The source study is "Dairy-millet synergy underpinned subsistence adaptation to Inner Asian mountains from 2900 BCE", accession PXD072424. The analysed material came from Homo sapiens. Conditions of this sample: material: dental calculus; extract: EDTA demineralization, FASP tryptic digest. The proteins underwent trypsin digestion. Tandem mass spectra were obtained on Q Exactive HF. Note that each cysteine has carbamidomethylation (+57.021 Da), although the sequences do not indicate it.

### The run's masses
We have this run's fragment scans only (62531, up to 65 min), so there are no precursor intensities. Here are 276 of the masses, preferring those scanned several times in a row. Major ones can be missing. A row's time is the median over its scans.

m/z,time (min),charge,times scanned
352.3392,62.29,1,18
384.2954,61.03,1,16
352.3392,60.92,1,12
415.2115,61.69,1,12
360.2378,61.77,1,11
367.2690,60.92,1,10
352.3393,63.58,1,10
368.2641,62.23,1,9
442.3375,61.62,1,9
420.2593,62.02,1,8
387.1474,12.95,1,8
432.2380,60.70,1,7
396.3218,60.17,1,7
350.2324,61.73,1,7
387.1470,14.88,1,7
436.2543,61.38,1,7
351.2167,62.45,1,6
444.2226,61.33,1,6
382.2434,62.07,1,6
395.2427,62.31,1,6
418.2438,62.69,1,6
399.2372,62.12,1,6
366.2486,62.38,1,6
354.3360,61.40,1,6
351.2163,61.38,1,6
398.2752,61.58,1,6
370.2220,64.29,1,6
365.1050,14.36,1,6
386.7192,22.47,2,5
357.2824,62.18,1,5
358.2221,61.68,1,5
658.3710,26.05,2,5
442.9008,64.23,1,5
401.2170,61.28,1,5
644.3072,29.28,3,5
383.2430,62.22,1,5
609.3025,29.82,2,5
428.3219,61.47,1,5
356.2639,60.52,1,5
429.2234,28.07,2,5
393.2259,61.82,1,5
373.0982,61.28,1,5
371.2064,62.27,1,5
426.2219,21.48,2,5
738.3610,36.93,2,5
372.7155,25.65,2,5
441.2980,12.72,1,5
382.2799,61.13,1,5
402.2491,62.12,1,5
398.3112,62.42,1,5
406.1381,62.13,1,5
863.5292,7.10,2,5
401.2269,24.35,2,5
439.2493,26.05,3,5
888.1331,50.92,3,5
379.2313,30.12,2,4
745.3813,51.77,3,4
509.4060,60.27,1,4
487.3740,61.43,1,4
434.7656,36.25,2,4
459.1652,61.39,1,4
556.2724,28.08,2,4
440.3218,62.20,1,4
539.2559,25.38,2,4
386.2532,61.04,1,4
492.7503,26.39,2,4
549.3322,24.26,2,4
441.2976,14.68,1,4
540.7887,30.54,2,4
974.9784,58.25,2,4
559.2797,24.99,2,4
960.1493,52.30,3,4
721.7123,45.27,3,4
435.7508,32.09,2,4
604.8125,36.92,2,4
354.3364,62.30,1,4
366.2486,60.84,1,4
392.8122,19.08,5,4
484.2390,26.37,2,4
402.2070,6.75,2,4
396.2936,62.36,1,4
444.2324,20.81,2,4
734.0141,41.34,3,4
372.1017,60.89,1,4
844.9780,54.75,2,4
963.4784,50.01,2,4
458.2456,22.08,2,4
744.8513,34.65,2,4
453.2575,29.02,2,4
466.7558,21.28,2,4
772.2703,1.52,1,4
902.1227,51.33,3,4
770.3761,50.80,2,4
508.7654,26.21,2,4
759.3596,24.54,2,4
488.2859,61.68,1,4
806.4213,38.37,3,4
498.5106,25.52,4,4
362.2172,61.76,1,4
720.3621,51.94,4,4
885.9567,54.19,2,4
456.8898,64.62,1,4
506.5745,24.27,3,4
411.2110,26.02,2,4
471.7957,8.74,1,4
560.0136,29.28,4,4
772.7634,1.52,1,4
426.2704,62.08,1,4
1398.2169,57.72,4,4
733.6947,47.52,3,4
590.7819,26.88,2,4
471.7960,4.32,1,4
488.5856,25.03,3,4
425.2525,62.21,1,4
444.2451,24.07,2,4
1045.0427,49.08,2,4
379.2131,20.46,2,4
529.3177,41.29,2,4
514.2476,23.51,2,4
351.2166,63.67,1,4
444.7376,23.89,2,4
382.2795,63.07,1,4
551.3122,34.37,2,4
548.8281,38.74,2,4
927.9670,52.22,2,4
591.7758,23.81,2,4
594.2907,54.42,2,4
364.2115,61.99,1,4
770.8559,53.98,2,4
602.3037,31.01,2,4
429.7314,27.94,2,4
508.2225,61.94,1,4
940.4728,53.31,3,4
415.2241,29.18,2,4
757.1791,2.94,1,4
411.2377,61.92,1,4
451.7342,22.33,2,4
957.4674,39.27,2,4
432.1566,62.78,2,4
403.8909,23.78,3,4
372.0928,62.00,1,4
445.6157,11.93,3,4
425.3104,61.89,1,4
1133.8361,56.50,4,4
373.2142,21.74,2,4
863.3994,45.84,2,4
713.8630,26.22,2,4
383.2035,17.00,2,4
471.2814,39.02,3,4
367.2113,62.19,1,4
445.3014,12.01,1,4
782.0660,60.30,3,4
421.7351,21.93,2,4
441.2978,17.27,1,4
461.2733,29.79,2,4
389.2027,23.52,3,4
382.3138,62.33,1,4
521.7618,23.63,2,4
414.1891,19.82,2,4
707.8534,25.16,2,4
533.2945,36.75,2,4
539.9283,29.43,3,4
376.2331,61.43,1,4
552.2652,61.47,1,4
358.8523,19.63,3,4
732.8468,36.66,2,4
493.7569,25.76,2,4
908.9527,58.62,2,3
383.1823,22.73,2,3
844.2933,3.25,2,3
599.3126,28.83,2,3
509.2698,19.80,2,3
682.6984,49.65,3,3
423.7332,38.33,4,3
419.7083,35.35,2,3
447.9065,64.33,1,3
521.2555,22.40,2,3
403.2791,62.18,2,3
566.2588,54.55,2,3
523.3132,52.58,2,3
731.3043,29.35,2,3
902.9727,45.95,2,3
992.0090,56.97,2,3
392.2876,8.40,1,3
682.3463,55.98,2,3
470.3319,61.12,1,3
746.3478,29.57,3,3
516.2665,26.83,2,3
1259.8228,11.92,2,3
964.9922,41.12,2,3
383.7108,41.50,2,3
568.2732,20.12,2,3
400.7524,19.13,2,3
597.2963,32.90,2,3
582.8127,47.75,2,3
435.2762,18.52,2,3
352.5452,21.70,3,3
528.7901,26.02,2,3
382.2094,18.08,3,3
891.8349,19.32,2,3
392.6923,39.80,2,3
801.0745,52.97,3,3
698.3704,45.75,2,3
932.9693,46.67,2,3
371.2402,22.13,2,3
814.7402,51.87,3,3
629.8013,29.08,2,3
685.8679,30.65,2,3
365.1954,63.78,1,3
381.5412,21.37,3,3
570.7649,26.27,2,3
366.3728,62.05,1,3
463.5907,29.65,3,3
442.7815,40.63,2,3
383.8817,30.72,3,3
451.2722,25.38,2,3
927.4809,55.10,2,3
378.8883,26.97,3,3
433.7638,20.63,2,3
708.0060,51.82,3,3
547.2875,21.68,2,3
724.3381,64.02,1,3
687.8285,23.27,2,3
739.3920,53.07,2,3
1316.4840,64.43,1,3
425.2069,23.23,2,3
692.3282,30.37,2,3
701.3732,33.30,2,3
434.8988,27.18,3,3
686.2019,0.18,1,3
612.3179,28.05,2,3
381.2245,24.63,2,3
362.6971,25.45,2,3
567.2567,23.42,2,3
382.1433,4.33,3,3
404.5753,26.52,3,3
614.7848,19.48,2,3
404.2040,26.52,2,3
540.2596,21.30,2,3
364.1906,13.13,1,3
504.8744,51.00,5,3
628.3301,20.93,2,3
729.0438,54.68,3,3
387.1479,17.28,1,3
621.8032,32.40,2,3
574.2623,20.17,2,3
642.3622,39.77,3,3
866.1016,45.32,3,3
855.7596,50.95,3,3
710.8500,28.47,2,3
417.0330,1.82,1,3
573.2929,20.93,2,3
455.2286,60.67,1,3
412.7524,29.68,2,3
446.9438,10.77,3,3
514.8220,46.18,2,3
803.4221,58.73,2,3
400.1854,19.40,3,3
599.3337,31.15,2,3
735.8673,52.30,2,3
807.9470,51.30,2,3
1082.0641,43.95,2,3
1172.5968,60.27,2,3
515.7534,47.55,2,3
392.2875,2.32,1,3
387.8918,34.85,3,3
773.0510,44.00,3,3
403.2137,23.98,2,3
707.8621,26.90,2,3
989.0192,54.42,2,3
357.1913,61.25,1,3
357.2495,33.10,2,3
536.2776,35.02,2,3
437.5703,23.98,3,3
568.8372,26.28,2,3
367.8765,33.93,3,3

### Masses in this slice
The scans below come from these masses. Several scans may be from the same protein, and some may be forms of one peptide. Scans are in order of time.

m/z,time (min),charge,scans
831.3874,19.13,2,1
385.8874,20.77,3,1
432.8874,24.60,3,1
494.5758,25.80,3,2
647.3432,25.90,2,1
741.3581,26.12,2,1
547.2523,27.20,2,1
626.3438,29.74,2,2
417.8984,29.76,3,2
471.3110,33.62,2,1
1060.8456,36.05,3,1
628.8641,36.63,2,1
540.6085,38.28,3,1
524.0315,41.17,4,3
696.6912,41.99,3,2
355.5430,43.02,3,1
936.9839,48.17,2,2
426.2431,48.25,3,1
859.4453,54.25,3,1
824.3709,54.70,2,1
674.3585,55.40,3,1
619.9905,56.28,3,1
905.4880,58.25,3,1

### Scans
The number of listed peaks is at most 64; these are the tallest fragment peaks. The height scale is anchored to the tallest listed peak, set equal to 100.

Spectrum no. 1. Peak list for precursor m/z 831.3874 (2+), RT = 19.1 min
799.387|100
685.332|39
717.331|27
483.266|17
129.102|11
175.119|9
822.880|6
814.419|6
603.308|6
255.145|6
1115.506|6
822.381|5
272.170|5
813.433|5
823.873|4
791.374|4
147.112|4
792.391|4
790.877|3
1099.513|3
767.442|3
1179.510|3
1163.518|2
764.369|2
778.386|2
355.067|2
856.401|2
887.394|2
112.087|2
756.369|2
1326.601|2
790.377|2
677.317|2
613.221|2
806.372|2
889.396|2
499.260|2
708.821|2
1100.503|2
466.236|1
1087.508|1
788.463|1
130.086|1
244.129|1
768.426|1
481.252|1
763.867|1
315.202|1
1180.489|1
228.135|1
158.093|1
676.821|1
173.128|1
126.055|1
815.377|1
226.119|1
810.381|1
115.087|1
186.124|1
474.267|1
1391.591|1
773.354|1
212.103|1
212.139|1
First choice: LDNRYQPM(diox)EPNPR (confidence 90%)
Peak annotations: 175.119 -> y1, 272.170 -> y2, 483.266 -> y4, 1163.518 -> y9, 717.331 -> y11^2, 499.260 -> b4, 790.377 -> b6, 1179.510 -> b9, 158.093 -> y1-NH3, 255.145 -> y2-NH3, 466.236 -> y4-NH3, 708.821 -> y11-NH3^2, 481.252 -> b4-H2O, 773.354 -> b6-NH3, 822.381 -> prec-H2O^2, 822.880 -> prec-NH3^2, 112.087 -> R-NH3 immonium

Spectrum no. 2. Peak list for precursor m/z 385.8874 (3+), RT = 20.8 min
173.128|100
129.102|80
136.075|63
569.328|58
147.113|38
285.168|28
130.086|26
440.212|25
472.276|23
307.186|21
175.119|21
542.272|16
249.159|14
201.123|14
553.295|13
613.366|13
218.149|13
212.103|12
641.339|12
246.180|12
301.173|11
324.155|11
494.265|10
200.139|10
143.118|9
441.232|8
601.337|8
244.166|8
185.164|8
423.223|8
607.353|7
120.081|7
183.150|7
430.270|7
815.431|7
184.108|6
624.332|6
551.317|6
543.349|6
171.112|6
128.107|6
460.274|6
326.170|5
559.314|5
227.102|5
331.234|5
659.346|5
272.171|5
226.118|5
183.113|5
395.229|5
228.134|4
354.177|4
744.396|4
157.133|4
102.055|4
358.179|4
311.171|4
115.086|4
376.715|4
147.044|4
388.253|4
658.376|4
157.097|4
First choice: unknown

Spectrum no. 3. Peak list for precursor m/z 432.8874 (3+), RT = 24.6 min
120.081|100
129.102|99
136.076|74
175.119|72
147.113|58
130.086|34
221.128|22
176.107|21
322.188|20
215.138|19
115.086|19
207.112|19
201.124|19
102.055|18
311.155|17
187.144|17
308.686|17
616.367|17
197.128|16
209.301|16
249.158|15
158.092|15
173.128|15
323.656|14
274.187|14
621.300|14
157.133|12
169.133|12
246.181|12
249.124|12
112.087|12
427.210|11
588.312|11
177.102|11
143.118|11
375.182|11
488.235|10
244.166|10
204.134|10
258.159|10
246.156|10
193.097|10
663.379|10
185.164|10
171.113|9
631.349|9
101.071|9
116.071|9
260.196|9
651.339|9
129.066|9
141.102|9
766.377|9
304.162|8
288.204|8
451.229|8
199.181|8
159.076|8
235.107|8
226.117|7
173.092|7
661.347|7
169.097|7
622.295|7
First choice: RW(diox)RDSLEFR (confidence 85%) or none of these (confidence 15%)
Peak annotations: 175.119 -> y1, 322.188 -> y2, 451.229 -> y3, 226.117 -> y3^2, 651.339 -> y5, 766.377 -> y6, 375.182 -> b2, 323.656 -> b4^2, 488.235 -> b7^2, 158.092 -> y1-NH3, 427.210 -> prec-NH3^3, 102.055 -> E immonium, 112.087 -> R-NH3 immonium, 120.081 -> F immonium

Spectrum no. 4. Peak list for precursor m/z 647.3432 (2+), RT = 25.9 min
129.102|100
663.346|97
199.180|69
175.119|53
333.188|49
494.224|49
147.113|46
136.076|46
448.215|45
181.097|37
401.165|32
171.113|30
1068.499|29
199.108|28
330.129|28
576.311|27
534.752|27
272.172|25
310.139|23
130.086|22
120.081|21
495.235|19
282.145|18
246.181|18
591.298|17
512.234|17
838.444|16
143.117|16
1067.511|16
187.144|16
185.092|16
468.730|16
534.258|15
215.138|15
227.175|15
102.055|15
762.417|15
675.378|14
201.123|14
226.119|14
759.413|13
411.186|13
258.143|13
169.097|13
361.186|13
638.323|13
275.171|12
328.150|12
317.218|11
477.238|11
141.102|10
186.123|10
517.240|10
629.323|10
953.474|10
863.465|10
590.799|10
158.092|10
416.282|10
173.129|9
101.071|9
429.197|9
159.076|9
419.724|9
First choice: LINDYVKN(deam)GTR (confidence 99%)
Peak annotations: 175.119 -> y1, 333.188 -> y3, 448.215 -> y4, 576.311 -> y5, 675.378 -> y6, 838.444 -> y7, 419.724 -> y7^2, 953.474 -> y8, 477.238 -> y8^2, 1067.511 -> y9, 534.258 -> y9^2, 590.799 -> y10^2, 227.175 -> b2, 158.092 -> y1-NH3, 199.180 -> a2, 136.076 -> Y immonium

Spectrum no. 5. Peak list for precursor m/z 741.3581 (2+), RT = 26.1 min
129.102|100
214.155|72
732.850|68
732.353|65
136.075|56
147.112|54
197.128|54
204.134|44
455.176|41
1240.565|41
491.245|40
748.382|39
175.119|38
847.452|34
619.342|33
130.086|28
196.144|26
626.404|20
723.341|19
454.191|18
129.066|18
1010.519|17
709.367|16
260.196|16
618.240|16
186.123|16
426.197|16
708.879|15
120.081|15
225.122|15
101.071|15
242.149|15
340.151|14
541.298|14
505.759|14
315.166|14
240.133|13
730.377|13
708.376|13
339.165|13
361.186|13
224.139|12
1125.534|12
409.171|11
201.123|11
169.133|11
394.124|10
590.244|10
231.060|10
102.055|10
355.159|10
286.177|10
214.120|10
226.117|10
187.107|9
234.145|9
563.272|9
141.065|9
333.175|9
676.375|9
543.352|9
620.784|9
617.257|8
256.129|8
First choice: QIN(deam)DYVEKGTQ(deam)GK (confidence 99%)
Peak annotations: 147.112 -> y1, 204.134 -> y2, 333.175 -> y3, 491.245 -> y5, 619.342 -> y6, 748.382 -> y7, 847.452 -> y8, 1010.519 -> y9, 505.759 -> y9^2, 1125.534 -> y10, 563.272 -> y10^2, 1240.565 -> y11, 620.784 -> y11^2, 242.149 -> b2, 129.102 -> y1-H2O, 130.086 -> y1-NH3, 186.123 -> y2-H2O, 187.107 -> y2-NH3, 315.166 -> y3-H2O, 730.377 -> y7-H2O, 224.139 -> b2-H2O, 225.122 -> b2-NH3, 339.165 -> b3-H2O, 340.151 -> b3-NH3, 454.191 -> b4-H2O, 455.176 -> b4-NH3, 617.257 -> b5-H2O, 618.240 -> b5-NH3, 101.071 -> a1, 214.155 -> a2, 732.353 -> prec-H2O^2, 732.850 -> prec-NH3^2, 231.060 -> internal-N(deam)D, 394.124 -> internal-N(deam)DY, 102.055 -> E immonium, 136.075 -> Y immonium

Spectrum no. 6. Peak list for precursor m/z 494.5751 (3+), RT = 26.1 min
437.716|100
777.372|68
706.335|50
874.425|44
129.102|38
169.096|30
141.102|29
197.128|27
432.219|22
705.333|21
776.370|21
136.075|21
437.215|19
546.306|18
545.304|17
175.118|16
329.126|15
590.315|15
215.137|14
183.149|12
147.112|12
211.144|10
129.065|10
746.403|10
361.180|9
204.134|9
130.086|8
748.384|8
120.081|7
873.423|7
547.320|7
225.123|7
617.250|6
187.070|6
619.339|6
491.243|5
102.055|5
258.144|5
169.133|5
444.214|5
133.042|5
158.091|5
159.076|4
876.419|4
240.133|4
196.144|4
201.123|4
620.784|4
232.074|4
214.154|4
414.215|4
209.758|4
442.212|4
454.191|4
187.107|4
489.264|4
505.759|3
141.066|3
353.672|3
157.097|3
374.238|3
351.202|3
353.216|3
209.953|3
Same neutral mass as scan 5, at another charge and at about the same time. Shared peaks include that scan's y1, y2, y5, y6, y7, y9^2 and y11^2.
First choice: QIN(deam)DYVEKGTQ(deam)GK (confidence 85%) or none of these (confidence 15%)
Peak annotations: 147.112 -> y1, 204.134 -> y2, 491.243 -> y5, 619.339 -> y6, 748.384 -> y7, 505.759 -> y9^2, 620.784 -> y11^2, 129.102 -> y1-H2O, 130.086 -> y1-NH3, 187.107 -> y2-NH3, 225.123 -> b2-NH3, 454.191 -> b4-H2O, 617.250 -> b5-H2O, 214.154 -> a2, 102.055 -> E immonium, 136.075 -> Y immonium

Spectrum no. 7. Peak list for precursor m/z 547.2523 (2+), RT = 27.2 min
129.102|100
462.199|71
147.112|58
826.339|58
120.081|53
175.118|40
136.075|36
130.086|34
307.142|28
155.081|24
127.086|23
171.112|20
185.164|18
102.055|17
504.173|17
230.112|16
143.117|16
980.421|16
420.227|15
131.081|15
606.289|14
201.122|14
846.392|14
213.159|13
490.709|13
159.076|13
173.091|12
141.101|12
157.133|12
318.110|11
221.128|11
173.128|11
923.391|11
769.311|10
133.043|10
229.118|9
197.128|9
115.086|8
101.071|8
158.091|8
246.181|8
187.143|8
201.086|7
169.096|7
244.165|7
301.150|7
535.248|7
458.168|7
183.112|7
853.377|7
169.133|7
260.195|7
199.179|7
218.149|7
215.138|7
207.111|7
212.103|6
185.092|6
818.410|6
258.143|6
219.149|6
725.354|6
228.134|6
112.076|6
First choice: LGPGM(diox)ADICK (confidence 90%)
Peak annotations: 147.112 -> y1, 307.142 -> y2, 420.227 -> y3, 535.248 -> y4, 606.289 -> y5, 769.311 -> y6, 826.339 -> y7, 923.391 -> y8, 462.199 -> y8^2, 980.421 -> y9, 490.709 -> y9^2, 171.112 -> b2, 129.102 -> y1-H2O, 130.086 -> y1-NH3, 143.117 -> a2, 212.103 -> internal-GPG, 318.110 -> internal-PGM(diox), 504.173 -> internal-PGM(diox)AD, 133.043 -> C(cam) immonium

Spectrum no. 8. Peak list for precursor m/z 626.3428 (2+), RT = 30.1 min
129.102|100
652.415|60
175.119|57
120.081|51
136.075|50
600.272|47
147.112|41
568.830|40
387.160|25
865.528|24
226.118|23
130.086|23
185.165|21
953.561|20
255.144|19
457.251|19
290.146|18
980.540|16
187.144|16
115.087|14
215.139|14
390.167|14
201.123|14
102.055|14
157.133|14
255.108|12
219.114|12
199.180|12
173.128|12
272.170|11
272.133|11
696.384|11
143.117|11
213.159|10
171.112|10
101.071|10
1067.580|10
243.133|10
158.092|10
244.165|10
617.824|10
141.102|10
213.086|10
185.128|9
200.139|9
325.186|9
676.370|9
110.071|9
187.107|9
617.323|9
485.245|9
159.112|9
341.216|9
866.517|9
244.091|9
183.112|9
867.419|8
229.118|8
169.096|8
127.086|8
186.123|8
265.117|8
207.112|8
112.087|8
First choice: N(deam)RN(deam)VNPVALPR (confidence 65%) or N(deam)RNVN(deam)PVALPR (confidence 35%)
These differ only in where the modification sits.
Peak annotations for the leading candidate: 175.119 -> y1, 272.170 -> y2, 652.415 -> y6, 865.528 -> y8, 980.540 -> y9, 568.830 -> y10^2, 272.133 -> b2, 387.160 -> b3, 600.272 -> b5, 867.419 -> b8, 158.092 -> y1-NH3, 255.144 -> y2-NH3, 255.108 -> b2-NH3, 617.824 -> prec-NH3^2, 485.245 -> internal-RN(deam)VN, 112.087 -> R-NH3 immonium

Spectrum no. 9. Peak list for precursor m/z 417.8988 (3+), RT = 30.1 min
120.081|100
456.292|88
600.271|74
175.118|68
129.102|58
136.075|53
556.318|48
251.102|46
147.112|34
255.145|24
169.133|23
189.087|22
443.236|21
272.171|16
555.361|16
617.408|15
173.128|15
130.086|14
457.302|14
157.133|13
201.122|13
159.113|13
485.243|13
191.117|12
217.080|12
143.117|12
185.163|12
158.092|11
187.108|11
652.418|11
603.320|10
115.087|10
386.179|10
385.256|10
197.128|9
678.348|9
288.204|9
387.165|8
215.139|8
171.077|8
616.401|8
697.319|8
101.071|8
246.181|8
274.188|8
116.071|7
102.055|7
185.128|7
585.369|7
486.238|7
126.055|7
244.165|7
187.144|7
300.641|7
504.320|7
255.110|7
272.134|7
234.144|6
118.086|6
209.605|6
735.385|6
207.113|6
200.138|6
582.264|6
First choice: N(deam)RNVN(deam)PVALPR (confidence 95%)
Peak annotations: 175.118 -> y1, 272.171 -> y2, 385.256 -> y3, 456.292 -> y4, 555.361 -> y5, 652.418 -> y6, 272.134 -> b2, 386.179 -> b3, 485.243 -> b4, 600.271 -> b5, 300.641 -> b5^2, 697.319 -> b6, 158.092 -> y1-NH3, 255.145 -> y2-NH3, 255.110 -> b2-NH3, 582.264 -> b5-H2O

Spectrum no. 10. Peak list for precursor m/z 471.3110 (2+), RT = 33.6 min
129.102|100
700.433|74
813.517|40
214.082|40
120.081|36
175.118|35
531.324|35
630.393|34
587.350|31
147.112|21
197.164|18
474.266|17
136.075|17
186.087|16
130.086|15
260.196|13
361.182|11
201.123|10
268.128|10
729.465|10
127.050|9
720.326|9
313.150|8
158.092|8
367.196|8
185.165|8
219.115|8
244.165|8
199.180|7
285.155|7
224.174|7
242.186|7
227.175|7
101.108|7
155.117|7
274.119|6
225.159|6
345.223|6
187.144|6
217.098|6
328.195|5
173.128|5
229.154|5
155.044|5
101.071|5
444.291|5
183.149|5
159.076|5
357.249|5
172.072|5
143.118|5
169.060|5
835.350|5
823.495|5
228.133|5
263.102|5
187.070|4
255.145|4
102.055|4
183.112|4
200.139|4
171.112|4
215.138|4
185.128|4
First choice: KLIIEGIR (confidence 99%)
Peak annotations: 175.118 -> y1, 345.223 -> y3, 474.266 -> y4, 587.350 -> y5, 700.433 -> y6, 813.517 -> y7, 242.186 -> b2, 158.092 -> y1-NH3, 328.195 -> y3-NH3, 224.174 -> b2-H2O, 225.159 -> b2-NH3, 101.108 -> a1, 102.055 -> E immonium

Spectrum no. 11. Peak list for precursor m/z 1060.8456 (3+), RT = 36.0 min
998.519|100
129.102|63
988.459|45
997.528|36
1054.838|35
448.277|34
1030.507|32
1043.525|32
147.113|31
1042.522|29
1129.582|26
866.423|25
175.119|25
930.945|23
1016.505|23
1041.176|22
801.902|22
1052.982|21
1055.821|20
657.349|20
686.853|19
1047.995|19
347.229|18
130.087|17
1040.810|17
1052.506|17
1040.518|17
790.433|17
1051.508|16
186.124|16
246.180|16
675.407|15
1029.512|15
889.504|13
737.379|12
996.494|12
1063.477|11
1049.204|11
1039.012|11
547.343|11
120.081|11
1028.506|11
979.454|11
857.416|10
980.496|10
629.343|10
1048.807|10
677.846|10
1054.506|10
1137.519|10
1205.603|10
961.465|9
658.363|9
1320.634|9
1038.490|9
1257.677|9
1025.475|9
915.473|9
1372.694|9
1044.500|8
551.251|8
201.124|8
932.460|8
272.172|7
First choice: unknown

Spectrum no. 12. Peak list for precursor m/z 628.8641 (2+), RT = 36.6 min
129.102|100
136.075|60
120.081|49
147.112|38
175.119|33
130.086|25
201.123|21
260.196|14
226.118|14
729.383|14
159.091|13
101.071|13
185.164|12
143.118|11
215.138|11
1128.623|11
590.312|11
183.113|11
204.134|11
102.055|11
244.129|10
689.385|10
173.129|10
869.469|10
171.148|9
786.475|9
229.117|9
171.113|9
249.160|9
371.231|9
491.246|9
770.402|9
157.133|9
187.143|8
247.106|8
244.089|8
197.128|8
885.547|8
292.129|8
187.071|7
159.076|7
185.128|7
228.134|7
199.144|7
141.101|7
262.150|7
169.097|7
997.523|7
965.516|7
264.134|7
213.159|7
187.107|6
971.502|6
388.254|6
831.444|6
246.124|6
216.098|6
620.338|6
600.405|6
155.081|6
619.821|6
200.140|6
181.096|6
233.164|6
First choice: KGLDQN(deam)IVGAIK (confidence 50%) or KGLDQ(deam)NIVGAIK (confidence 40%)
These differ only in where the modification sits.
Peak annotations for the leading candidate: 147.112 -> y1, 260.196 -> y2, 388.254 -> y4, 600.405 -> y6, 1128.623 -> y11, 770.402 -> b7, 869.469 -> b8, 997.523 -> b10, 129.102 -> y1-H2O, 130.086 -> y1-NH3, 371.231 -> y4-NH3, 169.097 -> b2-NH3, 101.071 -> Q immonium

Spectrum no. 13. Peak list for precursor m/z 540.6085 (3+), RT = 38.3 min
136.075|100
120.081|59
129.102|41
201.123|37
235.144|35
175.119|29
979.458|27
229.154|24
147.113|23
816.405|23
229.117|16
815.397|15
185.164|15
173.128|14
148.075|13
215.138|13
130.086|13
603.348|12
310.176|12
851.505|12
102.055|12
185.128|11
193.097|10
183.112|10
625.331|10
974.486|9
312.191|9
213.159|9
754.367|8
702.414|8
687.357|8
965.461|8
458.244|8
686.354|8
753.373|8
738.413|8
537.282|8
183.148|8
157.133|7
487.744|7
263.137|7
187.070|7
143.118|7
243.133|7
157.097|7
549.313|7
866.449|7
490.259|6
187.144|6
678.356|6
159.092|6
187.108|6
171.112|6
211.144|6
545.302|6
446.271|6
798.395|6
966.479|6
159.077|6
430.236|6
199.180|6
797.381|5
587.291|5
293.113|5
First choice: TVKN(deam)TSRAN(deam)TSPDAR (confidence 25%) or LSGKCFSLVESTYK picked at isotope +1 (confidence 10%) or TVKN(deam)TSRANTSPDAR picked at isotope +1 (confidence 10%) or none of these (confidence 55%)
Peak annotations for the leading candidate: 175.119 -> y1, 201.123 -> b2, 430.236 -> b8^2, 974.486 -> b9, 487.744 -> b9^2, 183.112 -> b2-H2O, 312.191 -> b3-NH3, 173.128 -> a2

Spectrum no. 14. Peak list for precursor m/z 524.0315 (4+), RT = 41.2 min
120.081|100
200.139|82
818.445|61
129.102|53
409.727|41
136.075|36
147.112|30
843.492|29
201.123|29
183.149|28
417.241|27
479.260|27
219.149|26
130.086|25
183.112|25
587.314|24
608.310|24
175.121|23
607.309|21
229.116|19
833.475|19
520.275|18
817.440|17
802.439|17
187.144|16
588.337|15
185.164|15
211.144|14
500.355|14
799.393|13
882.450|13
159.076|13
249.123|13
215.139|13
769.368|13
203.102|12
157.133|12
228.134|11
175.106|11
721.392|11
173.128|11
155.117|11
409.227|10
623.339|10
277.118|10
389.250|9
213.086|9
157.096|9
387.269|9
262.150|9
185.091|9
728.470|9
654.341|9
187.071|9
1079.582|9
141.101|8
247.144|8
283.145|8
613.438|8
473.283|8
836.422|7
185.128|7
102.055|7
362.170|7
First choice: IDALN(deam)EN(deam)KVLVLDTDYKK (confidence 60%) or IDALN(deam)ENKVLVLDTDYKK picked at isotope +1 (confidence 10%) or IDALNEN(deam)KVLVLDTDYKK picked at isotope +1 (confidence 10%) or none of these (confidence 20%)
The extra dalton could be deamidation or an isotope peak.
Peak annotations for the leading candidate: 147.112 -> y1, 654.341 -> y5, 769.368 -> y6, 882.450 -> y7, 229.116 -> b2, 129.102 -> y1-H2O, 130.086 -> y1-NH3, 588.337 -> y10-H2O^2, 201.123 -> a2, 102.055 -> E immonium, 136.075 -> Y immonium

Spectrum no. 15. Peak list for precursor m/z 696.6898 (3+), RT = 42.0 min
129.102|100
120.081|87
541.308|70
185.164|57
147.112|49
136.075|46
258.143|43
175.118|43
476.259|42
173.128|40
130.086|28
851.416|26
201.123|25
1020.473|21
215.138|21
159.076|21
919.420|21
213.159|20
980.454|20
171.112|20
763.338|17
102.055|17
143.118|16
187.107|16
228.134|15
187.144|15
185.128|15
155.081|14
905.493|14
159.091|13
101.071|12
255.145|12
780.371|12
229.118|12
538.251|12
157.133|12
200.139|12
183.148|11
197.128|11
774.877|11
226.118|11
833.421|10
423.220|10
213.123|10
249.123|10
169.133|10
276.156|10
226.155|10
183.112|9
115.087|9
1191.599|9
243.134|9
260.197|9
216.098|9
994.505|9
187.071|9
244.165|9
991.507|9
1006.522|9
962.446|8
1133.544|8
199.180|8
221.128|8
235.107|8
First choice: LVGRDPKN(deam)NLEALEDFEK (confidence 60%) or LVGRDPKNN(deam)LEALEDFEK (confidence 35%)
These differ only in where the modification sits.
Peak annotations for the leading candidate: 147.112 -> y1, 276.156 -> y2, 423.220 -> y3, 538.251 -> y4, 780.371 -> y6, 851.416 -> y7, 980.454 -> y8, 213.159 -> b2, 541.308 -> b5, 833.421 -> b15^2, 129.102 -> y1-H2O, 130.086 -> y1-NH3, 258.143 -> y2-H2O, 763.338 -> y6-NH3, 962.446 -> y8-H2O, 185.164 -> a2, 102.055 -> E immonium, 120.081 -> F immonium

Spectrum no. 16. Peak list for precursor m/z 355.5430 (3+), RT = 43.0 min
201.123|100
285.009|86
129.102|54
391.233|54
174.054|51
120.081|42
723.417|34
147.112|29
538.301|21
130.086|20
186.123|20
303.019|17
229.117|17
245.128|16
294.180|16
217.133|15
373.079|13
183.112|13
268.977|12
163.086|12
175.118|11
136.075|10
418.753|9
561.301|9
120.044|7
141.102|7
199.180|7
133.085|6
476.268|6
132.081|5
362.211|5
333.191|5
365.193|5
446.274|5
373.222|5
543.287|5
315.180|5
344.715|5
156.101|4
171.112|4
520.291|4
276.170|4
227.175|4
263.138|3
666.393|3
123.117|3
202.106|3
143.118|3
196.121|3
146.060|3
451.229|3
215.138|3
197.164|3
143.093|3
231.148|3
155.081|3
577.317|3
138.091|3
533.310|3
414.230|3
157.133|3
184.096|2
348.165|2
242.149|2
First choice: IDAVKFMLK (confidence 98%)
Peak annotations: 147.112 -> y1, 391.233 -> y3, 196.121 -> y3^2, 538.301 -> y4, 666.393 -> y5, 418.753 -> y7^2, 476.268 -> y8^2, 229.117 -> b2, 129.102 -> y1-H2O, 130.086 -> y1-NH3, 373.222 -> y3-H2O, 520.291 -> y4-H2O, 201.123 -> a2, 414.230 -> internal-DAVK, 446.274 -> internal-AVKF, 120.081 -> F immonium

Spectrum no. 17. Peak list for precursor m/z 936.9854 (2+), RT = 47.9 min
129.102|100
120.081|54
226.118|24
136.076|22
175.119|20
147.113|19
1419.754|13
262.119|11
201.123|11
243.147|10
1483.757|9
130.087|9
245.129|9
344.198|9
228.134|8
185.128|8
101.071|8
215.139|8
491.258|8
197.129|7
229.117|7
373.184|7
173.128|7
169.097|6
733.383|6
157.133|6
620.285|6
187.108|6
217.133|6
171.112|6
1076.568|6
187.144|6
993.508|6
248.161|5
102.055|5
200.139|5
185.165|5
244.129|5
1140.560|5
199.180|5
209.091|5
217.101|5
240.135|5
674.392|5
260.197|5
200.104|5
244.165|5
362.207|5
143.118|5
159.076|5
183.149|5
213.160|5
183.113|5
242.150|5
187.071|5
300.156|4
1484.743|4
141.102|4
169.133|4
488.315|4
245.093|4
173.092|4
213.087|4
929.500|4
First choice: FNKPFVFLM(ox)IEQ(deam)NTK (confidence 90%)
Peak annotations: 147.113 -> y1, 248.161 -> y2, 362.207 -> y3, 620.285 -> y5, 733.383 -> y6, 993.508 -> y8, 1140.560 -> y9, 1483.757 -> y12, 262.119 -> b2, 129.102 -> y1-H2O, 130.087 -> y1-NH3, 344.198 -> y3-H2O, 929.500 -> y8-CH4SO, 1076.568 -> y9-CH4SO, 1419.754 -> y12-CH4SO, 245.093 -> b2-NH3, 373.184 -> b3-NH3, 102.055 -> E immonium, 120.081 -> F immonium

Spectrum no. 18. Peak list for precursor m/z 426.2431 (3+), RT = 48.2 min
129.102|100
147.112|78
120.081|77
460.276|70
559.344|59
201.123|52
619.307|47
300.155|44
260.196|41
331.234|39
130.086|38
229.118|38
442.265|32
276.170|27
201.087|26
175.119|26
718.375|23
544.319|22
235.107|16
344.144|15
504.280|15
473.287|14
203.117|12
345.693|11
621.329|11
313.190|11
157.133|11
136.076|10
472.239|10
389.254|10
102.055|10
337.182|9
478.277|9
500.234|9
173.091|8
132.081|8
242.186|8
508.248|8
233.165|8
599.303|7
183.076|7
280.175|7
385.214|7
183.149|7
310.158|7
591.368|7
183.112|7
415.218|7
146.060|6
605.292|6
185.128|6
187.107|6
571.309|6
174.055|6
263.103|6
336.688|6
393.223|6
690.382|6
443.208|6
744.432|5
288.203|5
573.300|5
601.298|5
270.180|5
First choice: IKFDDVVQ(deam)AIK (confidence 99%)
Peak annotations: 147.112 -> y1, 260.196 -> y2, 331.234 -> y3, 460.276 -> y4, 559.344 -> y5, 280.175 -> y5^2, 242.186 -> b2, 389.254 -> b3, 504.280 -> b4, 619.307 -> b5, 310.158 -> b5^2, 718.375 -> b6, 129.102 -> y1-H2O, 130.086 -> y1-NH3, 442.265 -> y4-H2O, 601.298 -> b5-H2O, 690.382 -> a6, 157.133 -> internal-AI-CO, 173.091 -> internal-Q(deam)A-CO, 185.128 -> internal-AI, 201.087 -> internal-Q(deam)A, 201.123 -> internal-VQ(deam)-CO, 229.118 -> internal-VQ(deam), 235.107 -> internal-FD-CO, 263.103 -> internal-FD, 276.170 -> internal-KF, 300.155 -> internal-VQ(deam)A, 120.081 -> F immonium

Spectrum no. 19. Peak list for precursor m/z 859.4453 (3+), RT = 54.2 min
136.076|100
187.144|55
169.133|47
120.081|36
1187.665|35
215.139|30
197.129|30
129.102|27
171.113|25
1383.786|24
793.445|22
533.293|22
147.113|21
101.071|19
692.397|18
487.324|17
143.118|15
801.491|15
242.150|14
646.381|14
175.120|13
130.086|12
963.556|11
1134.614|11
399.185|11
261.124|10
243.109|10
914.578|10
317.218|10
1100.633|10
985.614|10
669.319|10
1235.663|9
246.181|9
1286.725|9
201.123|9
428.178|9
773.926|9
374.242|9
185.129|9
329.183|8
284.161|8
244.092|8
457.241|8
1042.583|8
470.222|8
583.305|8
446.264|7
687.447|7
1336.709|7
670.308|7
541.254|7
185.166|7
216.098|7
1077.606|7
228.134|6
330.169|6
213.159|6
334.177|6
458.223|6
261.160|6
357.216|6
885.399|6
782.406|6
First choice: TLNQPDSQ(deam)LQLTTGNGLFLSEGLK picked at isotope +1 (confidence 65%) or TLNQPDSQLQ(deam)LTTGNGLFLSEGLK picked at isotope +1 (confidence 10%) or TLNQPDSQ(deam)LQ(deam)LTTGNGLFLSEGLK (confidence 10%) or none of these (confidence 15%)
The extra dalton could be deamidation or an isotope peak.
Peak annotations for the leading candidate: 147.113 -> y1, 317.218 -> y3, 446.264 -> y4, 533.293 -> y5, 646.381 -> y6, 793.445 -> y7, 963.556 -> y9, 1134.614 -> y11, 1235.663 -> y12, 1336.709 -> y13, 215.139 -> b2, 329.183 -> b3, 457.241 -> b4, 669.319 -> b6, 885.399 -> b8, 129.102 -> y1-H2O, 130.086 -> y1-NH3, 197.129 -> b2-H2O, 187.144 -> a2, 374.242 -> internal-LFL, 428.178 -> internal-QPDS, 458.223 -> internal-SQ(deam)LQ, 670.308 -> internal-PDSQ(deam)LQ, 101.071 -> Q immonium, 120.081 -> F immonium

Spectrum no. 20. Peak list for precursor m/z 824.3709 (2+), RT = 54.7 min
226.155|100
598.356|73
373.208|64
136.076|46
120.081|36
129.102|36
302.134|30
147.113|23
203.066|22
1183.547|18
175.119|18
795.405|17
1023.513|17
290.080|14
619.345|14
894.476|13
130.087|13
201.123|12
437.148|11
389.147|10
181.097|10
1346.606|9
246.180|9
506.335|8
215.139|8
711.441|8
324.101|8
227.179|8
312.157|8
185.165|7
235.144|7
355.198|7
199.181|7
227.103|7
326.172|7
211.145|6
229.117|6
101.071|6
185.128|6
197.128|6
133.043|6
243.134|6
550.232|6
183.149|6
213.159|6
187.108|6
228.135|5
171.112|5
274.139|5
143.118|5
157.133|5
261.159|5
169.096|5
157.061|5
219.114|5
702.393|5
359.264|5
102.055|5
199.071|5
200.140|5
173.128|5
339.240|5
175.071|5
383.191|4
First choice: SDVYCEVCEFLVK (confidence 99%)
Peak annotations: 147.113 -> y1, 246.180 -> y2, 359.264 -> y3, 506.335 -> y4, 795.405 -> y6, 894.476 -> y7, 1023.513 -> y8, 1183.547 -> y9, 1346.606 -> y10, 203.066 -> b2, 302.134 -> b3, 129.102 -> y1-H2O, 130.087 -> y1-NH3, 175.071 -> a2, 274.139 -> a3, 389.147 -> internal-CEV, 437.148 -> internal-CEF, 550.232 -> internal-CEFL, 102.055 -> E immonium, 120.081 -> F immonium, 133.043 -> C(cam) immonium, 136.076 -> Y immonium

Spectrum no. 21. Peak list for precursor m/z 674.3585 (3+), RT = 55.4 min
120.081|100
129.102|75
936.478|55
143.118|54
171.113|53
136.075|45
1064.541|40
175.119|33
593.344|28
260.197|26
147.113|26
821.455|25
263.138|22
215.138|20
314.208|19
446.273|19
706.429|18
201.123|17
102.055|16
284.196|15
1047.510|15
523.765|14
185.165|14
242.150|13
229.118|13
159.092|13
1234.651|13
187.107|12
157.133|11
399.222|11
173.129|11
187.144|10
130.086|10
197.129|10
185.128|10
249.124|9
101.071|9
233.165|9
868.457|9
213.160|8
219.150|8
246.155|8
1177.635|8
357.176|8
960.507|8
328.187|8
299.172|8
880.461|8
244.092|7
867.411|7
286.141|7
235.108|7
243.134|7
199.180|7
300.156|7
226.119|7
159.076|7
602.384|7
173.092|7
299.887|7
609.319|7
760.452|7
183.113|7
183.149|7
First choice: AVLDVFEEGTEASAATAVKI (confidence 65%) or none of these (confidence 35%)
Peak annotations: 260.197 -> y2, 602.384 -> y6, 760.452 -> y8, 171.113 -> b2, 284.196 -> b3, 399.222 -> b4, 143.118 -> a2, 328.187 -> internal-VLD, 102.055 -> E immonium, 120.081 -> F immonium

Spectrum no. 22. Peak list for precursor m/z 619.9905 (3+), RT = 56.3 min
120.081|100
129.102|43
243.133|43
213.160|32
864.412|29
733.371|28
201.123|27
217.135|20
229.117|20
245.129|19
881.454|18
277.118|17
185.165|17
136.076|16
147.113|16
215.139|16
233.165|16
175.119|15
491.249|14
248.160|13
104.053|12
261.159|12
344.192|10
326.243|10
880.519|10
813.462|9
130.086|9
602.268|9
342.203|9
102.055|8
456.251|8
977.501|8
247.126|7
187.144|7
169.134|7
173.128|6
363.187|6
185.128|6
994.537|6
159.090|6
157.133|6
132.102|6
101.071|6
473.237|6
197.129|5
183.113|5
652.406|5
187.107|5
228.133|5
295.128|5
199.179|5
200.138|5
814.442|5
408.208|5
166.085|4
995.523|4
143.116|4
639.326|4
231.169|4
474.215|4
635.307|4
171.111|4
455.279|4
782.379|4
Relative to scan 17, this peptide measures about 15.01 Da lighter. Shared peaks include that scan's y1, y2 and y6.
First choice: FN(deam)KPFVFLMIEQN(deam)TK (confidence 90%) or FN(deam)KPFVFLMIEQ(deam)NTK (confidence 5%)
These differ only in where the modification sits.
Peak annotations for the leading candidate: 147.113 -> y1, 248.160 -> y2, 363.187 -> y3, 491.249 -> y4, 733.371 -> y6, 864.412 -> y7, 977.501 -> y8, 881.454 -> b7, 994.537 -> b8, 129.102 -> y1-H2O, 130.086 -> y1-NH3, 473.237 -> y4-H2O, 474.215 -> y4-NH3, 101.071 -> Q immonium, 102.055 -> E immonium, 104.053 -> M immonium, 120.081 -> F immonium

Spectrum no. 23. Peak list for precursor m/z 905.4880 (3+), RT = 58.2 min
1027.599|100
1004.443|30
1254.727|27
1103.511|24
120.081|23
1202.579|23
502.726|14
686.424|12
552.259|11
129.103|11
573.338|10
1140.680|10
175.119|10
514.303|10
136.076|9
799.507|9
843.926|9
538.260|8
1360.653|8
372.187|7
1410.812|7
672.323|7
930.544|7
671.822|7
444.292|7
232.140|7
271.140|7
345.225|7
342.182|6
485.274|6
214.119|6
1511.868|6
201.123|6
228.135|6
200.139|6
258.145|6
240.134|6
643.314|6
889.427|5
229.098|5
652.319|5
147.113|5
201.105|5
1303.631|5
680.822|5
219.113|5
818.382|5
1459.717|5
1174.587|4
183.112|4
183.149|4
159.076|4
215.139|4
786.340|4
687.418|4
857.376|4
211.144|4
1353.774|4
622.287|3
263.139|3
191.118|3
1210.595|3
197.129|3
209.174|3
First choice: not identified

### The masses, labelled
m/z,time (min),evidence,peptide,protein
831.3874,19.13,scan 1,LDNRYQPM(diox)EPNPR,MPO
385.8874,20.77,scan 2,unassigned,-
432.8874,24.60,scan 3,RW(diox)RDSLEFR,SERPINA3
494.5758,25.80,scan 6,QIN(deam)DYVEKGTQ(deam)GK,SERPINA1
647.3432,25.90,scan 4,LINDYVKN(deam)GTR,SERPINA3
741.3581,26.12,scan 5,QIN(deam)DYVEKGTQ(deam)GK,SERPINA1
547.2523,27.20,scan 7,LGPGM(diox)ADICK,PSAP
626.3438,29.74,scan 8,N(deam)RN(deam)VNPVALPR (site uncertain),CTSG
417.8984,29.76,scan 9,N(deam)RNVN(deam)PVALPR,CTSG
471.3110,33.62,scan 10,KLIIEGIR,TTN (or a close relative)
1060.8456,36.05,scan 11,unassigned,-
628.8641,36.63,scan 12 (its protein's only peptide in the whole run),KGLDQN(deam)IVGAIK (site uncertain),BEND7 (rests on one peptide)
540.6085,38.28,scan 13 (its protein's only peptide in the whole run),TVKN(deam)TSRAN(deam)TSPDAR (only a guess),"ETAA1, if the peptide is right (rests on one peptide)"
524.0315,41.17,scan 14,IDALN(deam)EN(deam)KVLVLDTDYKK (uncertain),"LGB of Bos taurus, a contaminant, if the peptide is right"
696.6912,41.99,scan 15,LVGRDPKN(deam)NLEALEDFEK (site uncertain),LCN1
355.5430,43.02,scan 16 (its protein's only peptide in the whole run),IDAVKFMLK,RANBP17 (rests on one peptide)
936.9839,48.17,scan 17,FNKPFVFLM(ox)IEQ(deam)NTK,SERPINA1
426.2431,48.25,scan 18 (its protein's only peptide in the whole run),IKFDDVVQ(deam)AIK,PLCG2 (rests on one peptide)
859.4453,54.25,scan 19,TLNQPDSQ(deam)LQLTTGNGLFLSEGLK picked at isotope +1 (uncertain),SERPINA1
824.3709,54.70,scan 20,SDVYCEVCEFLVK,PSAP
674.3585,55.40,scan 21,AVLDVFEEGTEASAATAVKI (uncertain),"SERPINA3, if the peptide is right"
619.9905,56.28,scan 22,FN(deam)KPFVFLMIEQN(deam)TK (site uncertain),SERPINA1
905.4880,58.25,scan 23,unassigned,-

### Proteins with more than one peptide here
- Scans 3 and 4: 2 peptides of Alpha-1-antichymotrypsin (SERPINA3, P01011). These scans cover residues 179-189 and 298-306 of its 423 residues. Scan 21 may belong here too.
- Scans 5, 6, 17, 19 and 22: 3 peptides of Alpha-1-antitrypsin (SERPINA1, P01009). These scans cover residues 126-149, 180-192 and 390-404 of its 418 residues.
- Scans 7 and 20: 2 peptides of Prosaposin (PSAP, P07602). These scans cover residues 233-242 and 311-323 of its 524 residues.